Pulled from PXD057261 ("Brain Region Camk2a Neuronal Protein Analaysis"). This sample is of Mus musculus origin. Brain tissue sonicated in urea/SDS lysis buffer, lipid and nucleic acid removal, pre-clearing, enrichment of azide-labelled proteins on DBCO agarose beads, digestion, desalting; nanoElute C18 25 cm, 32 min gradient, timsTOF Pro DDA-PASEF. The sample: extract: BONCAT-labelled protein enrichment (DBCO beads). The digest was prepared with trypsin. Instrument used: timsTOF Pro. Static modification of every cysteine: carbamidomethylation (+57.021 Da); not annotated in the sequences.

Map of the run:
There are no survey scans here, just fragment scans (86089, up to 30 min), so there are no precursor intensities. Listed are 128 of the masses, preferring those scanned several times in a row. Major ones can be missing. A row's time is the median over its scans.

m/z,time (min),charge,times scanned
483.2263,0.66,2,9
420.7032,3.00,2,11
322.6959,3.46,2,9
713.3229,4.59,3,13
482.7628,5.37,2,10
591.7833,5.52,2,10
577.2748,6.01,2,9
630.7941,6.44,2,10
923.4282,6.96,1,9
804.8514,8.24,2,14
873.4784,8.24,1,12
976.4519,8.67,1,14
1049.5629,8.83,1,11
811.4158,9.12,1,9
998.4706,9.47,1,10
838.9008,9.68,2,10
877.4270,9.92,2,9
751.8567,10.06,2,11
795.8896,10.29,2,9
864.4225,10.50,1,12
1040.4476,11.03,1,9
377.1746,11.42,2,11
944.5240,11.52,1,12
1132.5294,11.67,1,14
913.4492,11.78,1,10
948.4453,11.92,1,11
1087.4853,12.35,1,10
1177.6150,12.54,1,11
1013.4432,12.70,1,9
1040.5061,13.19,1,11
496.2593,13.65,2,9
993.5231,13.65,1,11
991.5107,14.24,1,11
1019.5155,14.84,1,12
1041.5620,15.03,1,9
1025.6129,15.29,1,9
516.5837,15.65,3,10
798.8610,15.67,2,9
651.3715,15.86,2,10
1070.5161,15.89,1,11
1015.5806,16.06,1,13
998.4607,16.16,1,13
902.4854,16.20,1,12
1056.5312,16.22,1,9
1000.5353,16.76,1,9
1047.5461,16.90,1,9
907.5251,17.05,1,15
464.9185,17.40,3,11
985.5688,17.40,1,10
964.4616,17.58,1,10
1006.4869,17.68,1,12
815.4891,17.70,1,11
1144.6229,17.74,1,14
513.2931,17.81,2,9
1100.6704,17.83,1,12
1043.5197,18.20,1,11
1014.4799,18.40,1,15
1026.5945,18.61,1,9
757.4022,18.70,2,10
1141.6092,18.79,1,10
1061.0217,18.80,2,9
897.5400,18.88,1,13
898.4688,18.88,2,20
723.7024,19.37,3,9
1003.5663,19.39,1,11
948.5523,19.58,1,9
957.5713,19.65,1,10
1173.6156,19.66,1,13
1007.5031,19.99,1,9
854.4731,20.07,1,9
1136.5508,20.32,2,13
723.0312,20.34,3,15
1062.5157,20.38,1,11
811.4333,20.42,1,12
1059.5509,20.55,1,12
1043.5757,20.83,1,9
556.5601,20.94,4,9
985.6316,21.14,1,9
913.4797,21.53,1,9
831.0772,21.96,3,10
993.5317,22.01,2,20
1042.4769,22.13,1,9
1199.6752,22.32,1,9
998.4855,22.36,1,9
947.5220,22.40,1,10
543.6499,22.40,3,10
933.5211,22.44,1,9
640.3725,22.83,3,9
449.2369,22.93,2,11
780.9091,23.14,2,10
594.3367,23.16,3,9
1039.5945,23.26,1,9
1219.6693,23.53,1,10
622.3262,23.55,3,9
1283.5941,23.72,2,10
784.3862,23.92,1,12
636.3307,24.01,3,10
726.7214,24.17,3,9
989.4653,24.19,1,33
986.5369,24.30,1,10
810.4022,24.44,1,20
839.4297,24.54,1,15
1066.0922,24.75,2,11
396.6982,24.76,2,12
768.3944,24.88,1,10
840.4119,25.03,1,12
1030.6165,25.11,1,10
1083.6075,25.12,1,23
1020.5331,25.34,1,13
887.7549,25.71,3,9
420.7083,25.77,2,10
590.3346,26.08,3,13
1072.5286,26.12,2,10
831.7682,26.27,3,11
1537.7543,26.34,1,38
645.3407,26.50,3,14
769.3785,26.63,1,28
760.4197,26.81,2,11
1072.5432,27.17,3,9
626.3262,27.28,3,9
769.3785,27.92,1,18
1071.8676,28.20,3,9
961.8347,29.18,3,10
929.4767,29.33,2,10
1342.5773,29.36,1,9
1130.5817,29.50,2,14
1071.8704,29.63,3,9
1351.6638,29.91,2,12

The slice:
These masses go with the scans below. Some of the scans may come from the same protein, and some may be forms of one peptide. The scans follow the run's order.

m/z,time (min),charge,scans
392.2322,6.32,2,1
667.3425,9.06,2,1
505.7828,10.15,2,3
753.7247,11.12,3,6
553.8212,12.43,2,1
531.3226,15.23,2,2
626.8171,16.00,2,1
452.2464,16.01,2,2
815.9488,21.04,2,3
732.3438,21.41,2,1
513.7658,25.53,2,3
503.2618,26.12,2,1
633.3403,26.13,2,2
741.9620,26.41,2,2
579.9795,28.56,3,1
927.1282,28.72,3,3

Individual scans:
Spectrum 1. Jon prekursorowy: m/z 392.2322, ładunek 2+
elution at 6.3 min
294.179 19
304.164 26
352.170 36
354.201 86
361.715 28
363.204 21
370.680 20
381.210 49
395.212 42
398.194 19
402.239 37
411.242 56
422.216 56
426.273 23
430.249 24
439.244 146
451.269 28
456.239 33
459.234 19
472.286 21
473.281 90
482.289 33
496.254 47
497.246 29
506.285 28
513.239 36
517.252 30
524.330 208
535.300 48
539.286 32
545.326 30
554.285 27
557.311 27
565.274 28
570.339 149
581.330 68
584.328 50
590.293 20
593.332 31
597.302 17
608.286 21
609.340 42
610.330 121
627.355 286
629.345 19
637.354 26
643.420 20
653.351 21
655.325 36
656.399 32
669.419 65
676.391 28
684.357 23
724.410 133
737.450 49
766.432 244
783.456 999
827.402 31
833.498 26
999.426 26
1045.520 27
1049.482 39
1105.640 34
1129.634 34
Peptide: RGPAGIGR
Confidence in the match: 95%
Protein: Mitochondrial inner membrane m-AAA protease component AFG3L2 (Afg3l2, Q8JZQ2)
Ions assigned: prec at 783.456, y7 at 627.355, y6 at 570.339, b5 at 439.244, y7-NH3 at 610.330, y5 at 473.281, b5-NH3 at 422.216, a5 at 411.242, b6-NH3 at 535.300, b7 at 609.340, y4 at 402.239

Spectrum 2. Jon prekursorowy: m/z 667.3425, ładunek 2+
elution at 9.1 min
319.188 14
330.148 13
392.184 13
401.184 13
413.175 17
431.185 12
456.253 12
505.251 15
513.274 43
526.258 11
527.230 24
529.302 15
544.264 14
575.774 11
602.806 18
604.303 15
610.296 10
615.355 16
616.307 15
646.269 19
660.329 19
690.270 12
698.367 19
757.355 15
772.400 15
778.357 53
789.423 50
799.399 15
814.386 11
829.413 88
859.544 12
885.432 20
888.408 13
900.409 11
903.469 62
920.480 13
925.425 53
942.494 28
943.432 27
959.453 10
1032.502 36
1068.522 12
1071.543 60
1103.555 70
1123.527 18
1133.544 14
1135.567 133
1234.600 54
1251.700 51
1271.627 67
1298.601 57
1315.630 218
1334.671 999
Peptide: VYELGNEPERK
Confidence in the match: 90%
Protein: AT-rich interactive domain-containing protein 1B (Arid1b, E9Q4N7)
Ions assigned: y7 at 829.413, y9 at 1071.543, y10 at 1234.600, y8 at 942.494, y6 at 772.400, y4 at 529.302, b3 at 392.184
Likely also present: ETAENYLGHTAK [z=2] - y4 at 456.253, y5 at 513.274, y7 at 789.423, y8 at 903.469, y9 at 1032.502

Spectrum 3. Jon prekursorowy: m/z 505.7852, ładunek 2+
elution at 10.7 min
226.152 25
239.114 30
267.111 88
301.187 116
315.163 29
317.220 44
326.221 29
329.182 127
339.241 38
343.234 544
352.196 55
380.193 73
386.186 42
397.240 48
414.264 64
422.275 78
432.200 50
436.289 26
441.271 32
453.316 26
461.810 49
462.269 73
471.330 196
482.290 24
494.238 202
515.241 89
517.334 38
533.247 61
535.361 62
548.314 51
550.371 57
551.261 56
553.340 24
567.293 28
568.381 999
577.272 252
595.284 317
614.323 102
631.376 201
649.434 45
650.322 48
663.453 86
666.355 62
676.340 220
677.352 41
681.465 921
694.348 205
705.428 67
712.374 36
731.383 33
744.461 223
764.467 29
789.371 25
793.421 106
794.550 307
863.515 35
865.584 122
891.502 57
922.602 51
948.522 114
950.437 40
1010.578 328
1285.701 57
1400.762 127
Peptide: (fo)-THINTVVAK
Confidence in the match: 85%
Protein: Reticulon-1 (Rtn1, Q8K0T0)
Ions assigned: b5 at 595.284, b5-H2O at 577.272, y7 at 744.461, b6-H2O at 676.340, b6 at 694.348, b4 at 494.238, y6 at 631.376, INT internal at 329.182, b7 at 793.421, b2 at 267.111, b3 at 380.193, a6 at 666.355, a3 at 352.196, y3 at 317.220, y5 at 517.334, y8-H2O at 863.515, y8^2 at 441.271, a2 at 239.114, a5 at 567.293

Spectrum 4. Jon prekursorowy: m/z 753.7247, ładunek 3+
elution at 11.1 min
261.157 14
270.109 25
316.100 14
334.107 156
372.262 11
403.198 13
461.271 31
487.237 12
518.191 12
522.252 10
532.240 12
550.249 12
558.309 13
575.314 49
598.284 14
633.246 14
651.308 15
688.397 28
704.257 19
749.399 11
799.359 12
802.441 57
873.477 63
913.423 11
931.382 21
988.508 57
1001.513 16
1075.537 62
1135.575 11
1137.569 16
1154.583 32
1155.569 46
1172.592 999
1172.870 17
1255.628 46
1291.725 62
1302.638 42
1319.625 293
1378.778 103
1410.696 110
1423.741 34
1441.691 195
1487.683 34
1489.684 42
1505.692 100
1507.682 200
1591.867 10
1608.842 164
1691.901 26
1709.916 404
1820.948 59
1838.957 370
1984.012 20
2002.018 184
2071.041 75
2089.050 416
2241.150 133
Peptide: GLSYETTESPRPVGQVADKPK
Confidence in the match: 90%
Protein: Reticulon-1 (Rtn1, Q8K0T0)
Ions assigned: y19 at 2089.050, y16 at 1709.916, y17 at 1838.957, y18 at 2002.018, y13 at 1378.778, y19-H2O at 2071.041, y17-H2O at 1820.948, y16-H2O at 1691.901, y18-H2O at 1984.012, y18^2 at 1001.513, b4-H2O at 403.198, b5-H2O at 532.240, b5 at 550.249, y3 at 372.262, a5 at 522.252
Likely also present: DAM(ox)PSDANLNSINK [z=2] - y2 at 261.157, b3 at 334.107, y4 at 461.271, b5 at 518.191, y5 at 575.314, y6 at 688.397, b7 at 704.257, y7 at 802.441, y8 at 873.477, b9 at 931.382, y9 at 988.508, y10 at 1075.537, y11 at 1172.592, y12 at 1319.625

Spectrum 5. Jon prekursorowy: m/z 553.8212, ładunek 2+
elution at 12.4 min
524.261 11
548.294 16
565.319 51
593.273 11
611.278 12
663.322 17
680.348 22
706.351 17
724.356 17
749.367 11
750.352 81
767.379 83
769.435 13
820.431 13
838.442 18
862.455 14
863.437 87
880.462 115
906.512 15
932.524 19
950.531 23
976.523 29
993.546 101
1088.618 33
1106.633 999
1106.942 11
Peptide: ILISDAYRR
Confidence in the match: 99%
Protein: Mitochondrial inner membrane m-AAA protease component AFG3L2 (Afg3l2, Q8JZQ2)
Ions assigned: prec at 1106.633, y7 at 880.462, y8 at 993.546, y7-NH3 at 863.437, y6 at 767.379, y6-NH3 at 750.352, y4 at 565.319, y8-NH3 at 976.523, y5 at 680.348, b8 at 932.524, y5-NH3 at 663.322, y4-NH3 at 548.294, y7-H2O at 862.455, y6-H2O at 749.367

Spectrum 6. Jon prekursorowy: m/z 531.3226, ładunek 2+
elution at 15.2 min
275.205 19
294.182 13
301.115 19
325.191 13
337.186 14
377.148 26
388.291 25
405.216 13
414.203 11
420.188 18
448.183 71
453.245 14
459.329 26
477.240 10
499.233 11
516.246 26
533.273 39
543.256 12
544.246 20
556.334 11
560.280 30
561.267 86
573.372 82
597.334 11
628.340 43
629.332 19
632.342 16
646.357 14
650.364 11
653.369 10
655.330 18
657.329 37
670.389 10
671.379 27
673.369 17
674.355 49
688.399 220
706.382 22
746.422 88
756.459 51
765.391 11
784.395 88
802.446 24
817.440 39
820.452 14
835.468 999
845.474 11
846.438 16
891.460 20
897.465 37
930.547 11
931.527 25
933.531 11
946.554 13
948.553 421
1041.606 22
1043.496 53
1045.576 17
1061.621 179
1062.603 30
Peptide: ILFDNAIKK
Confidence in the match: 99%
Protein: Asparagine synthetase [glutamine-hydrolyzing] (Asns, Q61024)
Ions assigned: y7 at 835.468, y8 at 948.553, y6 at 688.399, y5 at 573.372, FDNA internal at 448.183, b6 at 674.355, b6-NH3 at 657.329, y6-NH3 at 671.379, y4 at 459.329, FDN internal at 377.148, y8-NH3 at 931.527, y3 at 388.291, y2 at 275.205, DNA internal at 301.115, a6 at 646.357, y8-H2O at 930.547, y6-H2O at 670.389

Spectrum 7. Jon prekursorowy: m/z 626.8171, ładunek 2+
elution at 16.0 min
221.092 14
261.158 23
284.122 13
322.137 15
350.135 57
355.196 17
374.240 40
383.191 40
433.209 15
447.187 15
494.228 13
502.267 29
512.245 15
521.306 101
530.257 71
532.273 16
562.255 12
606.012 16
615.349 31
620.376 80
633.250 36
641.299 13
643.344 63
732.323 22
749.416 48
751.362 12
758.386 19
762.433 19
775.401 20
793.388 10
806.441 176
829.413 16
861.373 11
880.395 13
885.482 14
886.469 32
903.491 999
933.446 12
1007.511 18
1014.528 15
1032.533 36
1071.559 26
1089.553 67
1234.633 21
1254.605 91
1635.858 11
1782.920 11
Peptide: YGEPGEVFINK
Confidence in the match: 99%
Protein: Splicing factor, proline- and glutamine-rich (Sfpq, Q8VIJ6)
Ions assigned: y8 at 903.491, y7 at 806.441, y4 at 521.306, y5 at 620.376, PGEVF internal at 530.257, y10 at 1089.553, PGEVFI internal at 643.344, b3 at 350.135, y6 at 749.416, y3 at 374.240, PGEV internal at 383.191, y9 at 1032.533, b6 at 633.250, y8-NH3 at 886.469, y10-H2O at 1071.559, y2 at 261.158, b7 at 732.323, b4 at 447.187, y9-H2O at 1014.528, a3 at 322.137, GEVF internal at 433.209, y8-H2O at 885.482, b2 at 221.092, GEP internal at 284.122, b8-H2O at 861.373

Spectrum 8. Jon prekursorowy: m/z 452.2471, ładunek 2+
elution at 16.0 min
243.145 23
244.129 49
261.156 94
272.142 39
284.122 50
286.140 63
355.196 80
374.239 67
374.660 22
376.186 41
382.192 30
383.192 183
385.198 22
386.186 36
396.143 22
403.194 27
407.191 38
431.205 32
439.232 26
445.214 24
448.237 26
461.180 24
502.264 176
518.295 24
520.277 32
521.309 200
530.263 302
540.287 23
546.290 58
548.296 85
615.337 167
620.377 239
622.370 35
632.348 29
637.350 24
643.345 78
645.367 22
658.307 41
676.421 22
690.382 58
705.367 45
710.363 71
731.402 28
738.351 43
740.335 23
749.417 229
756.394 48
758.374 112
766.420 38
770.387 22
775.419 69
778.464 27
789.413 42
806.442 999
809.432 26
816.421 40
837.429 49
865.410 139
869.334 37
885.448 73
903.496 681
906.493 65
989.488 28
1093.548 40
Against scan 7, the neutral mass is about 349.14 Da lighter. The peaks in common include scan 7's y2, y3, y4, y5, y6 and y7. Shifted by that mass: that scan's b7 to 383.192 (b4 here).
Peptide: PGEVFINK
Confidence in the match: 99%
Protein: Splicing factor, proline- and glutamine-rich (Sfpq, Q8VIJ6)
Ions assigned: y7 at 806.442, prec at 903.496, b5 at 530.263, y5 at 620.377, y6 at 749.417, y4 at 521.309, b4 at 383.192, a5 at 502.264, y2 at 261.156, a4 at 355.196, b6 at 643.345, y3 at 374.239, GEV internal at 286.140, b3 at 284.122, y2-NH3 at 244.129, y7-NH3 at 789.413, EVF internal at 376.186, y6-H2O at 731.402, y2-H2O at 243.145

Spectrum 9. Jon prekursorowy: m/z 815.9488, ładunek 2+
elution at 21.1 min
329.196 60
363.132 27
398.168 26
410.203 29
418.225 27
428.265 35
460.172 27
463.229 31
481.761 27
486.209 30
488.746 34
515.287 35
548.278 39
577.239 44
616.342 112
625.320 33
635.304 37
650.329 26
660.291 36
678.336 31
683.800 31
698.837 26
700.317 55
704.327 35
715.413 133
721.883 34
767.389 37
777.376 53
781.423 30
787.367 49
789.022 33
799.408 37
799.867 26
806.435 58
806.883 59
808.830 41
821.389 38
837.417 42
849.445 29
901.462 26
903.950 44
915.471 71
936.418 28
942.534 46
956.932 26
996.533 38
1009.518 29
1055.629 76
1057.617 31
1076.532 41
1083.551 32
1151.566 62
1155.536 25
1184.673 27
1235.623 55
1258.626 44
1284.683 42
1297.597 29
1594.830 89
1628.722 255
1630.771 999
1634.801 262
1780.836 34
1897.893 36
Peptide: unassigned
A peptide near this m/z would explain some peaks: TSSGLELQVVTSVPGR [z=2] - y3 at 329.196, y4 at 428.265, y6 at 616.342, y7 at 715.413, y9 at 942.534

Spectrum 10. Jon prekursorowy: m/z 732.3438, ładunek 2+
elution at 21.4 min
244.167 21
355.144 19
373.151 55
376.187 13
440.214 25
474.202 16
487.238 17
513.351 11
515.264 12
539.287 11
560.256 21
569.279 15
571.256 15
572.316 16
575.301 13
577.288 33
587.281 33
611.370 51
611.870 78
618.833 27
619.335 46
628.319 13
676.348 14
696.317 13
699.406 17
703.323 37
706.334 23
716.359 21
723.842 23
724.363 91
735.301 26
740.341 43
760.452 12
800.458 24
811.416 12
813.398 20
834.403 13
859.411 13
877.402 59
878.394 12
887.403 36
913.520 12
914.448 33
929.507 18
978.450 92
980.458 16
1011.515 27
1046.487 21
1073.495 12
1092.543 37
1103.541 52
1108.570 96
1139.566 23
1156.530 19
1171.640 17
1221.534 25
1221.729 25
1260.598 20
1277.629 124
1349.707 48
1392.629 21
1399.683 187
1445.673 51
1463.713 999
Peptide: ADWLTHYWM(ox)PK
Confidence in the match: 99%
Protein: Asparagine synthetase [glutamine-hydrolyzing] (Asns, Q61024)
Ions assigned: y9 at 1277.629, y7 at 978.450, y6 at 877.402, b3 at 373.151, y5 at 740.341, b7 at 887.403, b5 at 587.281, y4 at 577.288, y7-CH4SO at 914.448, prec-NH3^2 at 723.842, b6-H2O at 706.334, y4-NH3 at 560.256, y10 at 1392.629, y2 at 244.167, y9-NH3 at 1260.598, b3-H2O at 355.144, b5-H2O at 569.279, y5-CH4SO at 676.348, a7 at 859.411, b8 at 1073.495, LTHY internal at 515.264

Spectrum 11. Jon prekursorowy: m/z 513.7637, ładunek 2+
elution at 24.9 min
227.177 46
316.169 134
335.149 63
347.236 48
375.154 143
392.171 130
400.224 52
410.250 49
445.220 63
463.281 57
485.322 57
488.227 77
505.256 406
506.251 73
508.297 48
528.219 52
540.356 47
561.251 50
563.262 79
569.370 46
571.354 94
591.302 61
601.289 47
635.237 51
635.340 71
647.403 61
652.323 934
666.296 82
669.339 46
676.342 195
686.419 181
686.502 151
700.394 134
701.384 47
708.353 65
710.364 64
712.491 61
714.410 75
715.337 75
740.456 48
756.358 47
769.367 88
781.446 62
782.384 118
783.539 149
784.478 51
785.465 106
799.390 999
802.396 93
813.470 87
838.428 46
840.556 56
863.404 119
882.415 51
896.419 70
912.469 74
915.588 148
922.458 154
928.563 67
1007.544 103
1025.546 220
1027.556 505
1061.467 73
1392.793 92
Peptide: NLFFLGCR
Confidence in the match: 99%
Protein: Transmembrane protein 121B (Tmem121b, Q99MX7)
Ions assigned: y6 at 799.390, y5 at 652.323, y4 at 505.256, y3 at 392.171, y4-NH3 at 488.227, y7 at 912.469, y2 at 335.149

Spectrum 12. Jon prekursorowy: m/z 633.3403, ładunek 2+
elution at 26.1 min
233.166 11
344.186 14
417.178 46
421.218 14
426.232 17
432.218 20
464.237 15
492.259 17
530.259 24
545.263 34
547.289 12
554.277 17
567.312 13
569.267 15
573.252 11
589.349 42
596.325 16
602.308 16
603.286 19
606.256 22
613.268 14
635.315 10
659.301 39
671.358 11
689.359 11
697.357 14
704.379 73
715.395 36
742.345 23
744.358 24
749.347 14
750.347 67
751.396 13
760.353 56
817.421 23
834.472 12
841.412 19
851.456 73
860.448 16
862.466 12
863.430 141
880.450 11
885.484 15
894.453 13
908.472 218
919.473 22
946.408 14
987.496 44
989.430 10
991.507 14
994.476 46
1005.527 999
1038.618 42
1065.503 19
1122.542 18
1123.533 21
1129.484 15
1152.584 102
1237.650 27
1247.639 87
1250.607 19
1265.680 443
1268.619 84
Peptide: LFPGFDLETVK
Confidence in the match: 99%
Protein: Asparagine synthetase [glutamine-hydrolyzing] (Asns, Q61024)
Ions assigned: y9 at 1005.527, prec at 1265.680, y8 at 908.472, y10 at 1152.584, y6 at 704.379, y7 at 851.456, PGFD internal at 417.178, y9-H2O at 987.496, y5 at 589.349, PGFDLE internal at 659.301, PGFDL internal at 530.259, b8 at 919.473, y7^2 at 426.232, y6-NH3^2 at 344.186, a2 at 233.166

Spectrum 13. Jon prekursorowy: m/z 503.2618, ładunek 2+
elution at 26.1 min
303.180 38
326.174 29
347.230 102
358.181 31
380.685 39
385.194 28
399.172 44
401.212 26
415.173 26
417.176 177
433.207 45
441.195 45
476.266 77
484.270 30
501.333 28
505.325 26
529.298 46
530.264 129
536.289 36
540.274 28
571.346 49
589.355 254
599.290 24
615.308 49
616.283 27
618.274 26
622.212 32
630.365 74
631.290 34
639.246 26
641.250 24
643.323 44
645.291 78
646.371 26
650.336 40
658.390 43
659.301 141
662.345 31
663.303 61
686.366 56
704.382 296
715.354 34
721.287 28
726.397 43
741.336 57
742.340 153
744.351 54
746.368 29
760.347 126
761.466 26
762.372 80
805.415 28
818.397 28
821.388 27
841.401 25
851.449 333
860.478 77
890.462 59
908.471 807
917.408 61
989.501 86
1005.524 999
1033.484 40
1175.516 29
Relative to scan 12, this peptide measures about 260.16 Da lighter. Recurring here: that scan's y5, y6, y7 and y8. Shifted by that mass: scan 12's b8 to 659.301 (b6 here).
Peptide: PGFDLETVK
Confidence in the match: 90%
Protein: Asparagine synthetase [glutamine-hydrolyzing] (Asns, Q61024)
Ions assigned: prec at 1005.524, y8 at 908.471, y7 at 851.449, y6 at 704.382, y5 at 589.355, b4 at 417.176, b7-H2O at 742.340, b6 at 659.301, b5 at 530.264, b7 at 760.347, y3 at 347.230, y4 at 476.266, y8-H2O at 890.462, y6-H2O at 686.366, y5-H2O at 571.346, GFDL internal at 433.207, b8-H2O at 841.401

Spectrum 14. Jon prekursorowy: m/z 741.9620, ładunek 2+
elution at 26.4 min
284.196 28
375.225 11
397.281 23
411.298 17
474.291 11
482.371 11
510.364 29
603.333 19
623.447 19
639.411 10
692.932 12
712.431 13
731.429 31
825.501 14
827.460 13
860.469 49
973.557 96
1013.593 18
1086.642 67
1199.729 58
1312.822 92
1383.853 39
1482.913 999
Peptide: VALLLLEKEVLDK
Confidence in the match: 99%
Protein: Mitochondrial inner membrane m-AAA protease component AFG3L2 (Afg3l2, Q8JZQ2)
Ions assigned: prec at 1482.913, y8 at 973.557, y11 at 1312.822, y9 at 1086.642, y10 at 1199.729, y7 at 860.469, y12 at 1383.853, y6 at 731.429, b5 at 510.364, b3 at 284.196, b4 at 397.281, b6 at 623.447, y5 at 603.333, ALLL internal at 411.298, y4 at 474.291, a5 at 482.371, y3 at 375.225

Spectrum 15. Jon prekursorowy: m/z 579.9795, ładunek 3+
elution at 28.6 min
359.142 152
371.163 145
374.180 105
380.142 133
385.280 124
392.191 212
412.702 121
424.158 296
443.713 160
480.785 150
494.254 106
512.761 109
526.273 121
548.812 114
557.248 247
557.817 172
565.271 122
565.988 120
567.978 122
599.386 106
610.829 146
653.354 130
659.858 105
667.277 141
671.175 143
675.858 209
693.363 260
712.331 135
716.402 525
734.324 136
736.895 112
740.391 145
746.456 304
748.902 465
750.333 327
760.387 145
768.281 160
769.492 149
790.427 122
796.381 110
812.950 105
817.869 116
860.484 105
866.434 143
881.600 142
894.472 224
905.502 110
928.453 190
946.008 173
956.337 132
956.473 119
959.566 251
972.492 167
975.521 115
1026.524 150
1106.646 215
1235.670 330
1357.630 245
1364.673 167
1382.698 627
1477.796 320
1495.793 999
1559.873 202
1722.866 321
Peptide: LEIM(ox)EFVNFLKNPK
Confidence in the match: 99%
Protein: Mitochondrial inner membrane m-AAA protease component AFG3L2 (Afg3l2, Q8JZQ2) (or a close relative)
Ions assigned: y12 at 1495.793, y11 at 1382.698, y10 at 1235.670, y12-H2O at 1477.796, y6 at 746.456, y8 at 959.566, y9 at 1106.646, y5 at 599.386, y7 at 860.484

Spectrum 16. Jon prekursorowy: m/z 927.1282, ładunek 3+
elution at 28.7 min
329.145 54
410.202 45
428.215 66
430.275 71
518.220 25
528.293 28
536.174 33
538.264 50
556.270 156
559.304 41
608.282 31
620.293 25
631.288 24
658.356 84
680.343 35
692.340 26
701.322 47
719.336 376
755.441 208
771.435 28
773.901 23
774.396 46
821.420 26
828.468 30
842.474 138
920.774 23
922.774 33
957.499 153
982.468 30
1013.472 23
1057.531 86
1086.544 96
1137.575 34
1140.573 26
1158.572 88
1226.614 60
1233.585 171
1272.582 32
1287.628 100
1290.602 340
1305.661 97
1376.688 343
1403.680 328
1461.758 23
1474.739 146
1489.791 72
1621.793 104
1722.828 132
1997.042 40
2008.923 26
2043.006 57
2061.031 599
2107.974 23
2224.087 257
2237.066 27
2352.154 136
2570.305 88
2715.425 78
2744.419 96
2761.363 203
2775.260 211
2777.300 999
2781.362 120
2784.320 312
Peptide: EAQVQYPLQTFAIGM(ox)EDSPDLLAAR
Confidence in the match: 99%
Protein: Asparagine synthetase [glutamine-hydrolyzing] (Asns, Q61024)
Ions assigned: y19 at 2061.031, b6 at 719.336, b12 at 1376.688, y12 at 1290.602, y13 at 1403.680, y20 at 2224.087, y7 at 755.441, y11 at 1233.585, b5 at 556.270, y9 at 957.499, y14 at 1474.739, y8 at 842.474, y21 at 2352.154, y16 at 1722.828, y15 at 1621.793, b11-H2O at 1287.628, b11 at 1305.661, y10 at 1086.544, b10 at 1158.572, b9 at 1057.531, PLQTFA internal at 658.356, b13 at 1489.791, y4 at 430.275, b4 at 428.215, y19-H2O at 2043.006, b3 at 329.145, b5-H2O at 538.264, b6-H2O at 701.322, b4-H2O at 410.202, y19-CH4SO at 1997.042, y12-H2O at 1272.582, y11-H2O^2 at 608.282, b10-H2O at 1140.573

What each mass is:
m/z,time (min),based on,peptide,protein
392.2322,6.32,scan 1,RGPAGIGR,Afg3l2
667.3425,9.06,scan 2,VYELGNEPERK,Arid1b
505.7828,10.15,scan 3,(fo)-THINTVVAK,Rtn1
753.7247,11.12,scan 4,GLSYETTESPRPVGQVADKPK,Rtn1
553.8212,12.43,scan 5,ILISDAYRR,Afg3l2
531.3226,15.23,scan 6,ILFDNAIKK,Asns
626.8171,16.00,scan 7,YGEPGEVFINK,Sfpq
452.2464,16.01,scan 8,PGEVFINK,Sfpq
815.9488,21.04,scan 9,unknown,-
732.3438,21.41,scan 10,ADWLTHYWM(ox)PK,Asns
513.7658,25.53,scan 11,NLFFLGCR,Tmem121b
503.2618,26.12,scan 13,PGFDLETVK,Asns
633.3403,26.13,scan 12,LFPGFDLETVK,Asns
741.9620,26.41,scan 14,VALLLLEKEVLDK,Afg3l2
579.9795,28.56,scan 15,LEIM(ox)EFVNFLKNPK,Afg3l2 (or a close relative)
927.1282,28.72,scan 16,EAQVQYPLQTFAIGM(ox)EDSPDLLAAR,Asns

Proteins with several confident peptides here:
- Scans 1, 5, 14 and 15: 4 peptides of Mitochondrial inner membrane m-AAA protease component AFG3L2 (Afg3l2, Q8JZQ2). These scans cover residues 272-279, 317-330, 702-710 and 725-737 of its 802 residues. 1 of the peptides could also come from a close relative.
- Scans 3 and 4: 2 peptides of Reticulon-1 (Rtn1, Q8K0T0). These scans cover residues 365-385 and 759-767 of its 780 residues.
- Scans 6, 10, 12, 13 and 16: 5 peptides of Asparagine synthetase [glutamine-hydrolyzing] (Asns, Q61024). These scans cover residues 222-232, 237-245, 276-300 and 530-540 of its 561 residues.
- Scans 7 and 8: 2 peptides of Splicing factor, proline- and glutamine-rich (Sfpq, Q8VIJ6). These scans cover residues 312-322 of its 699 residues.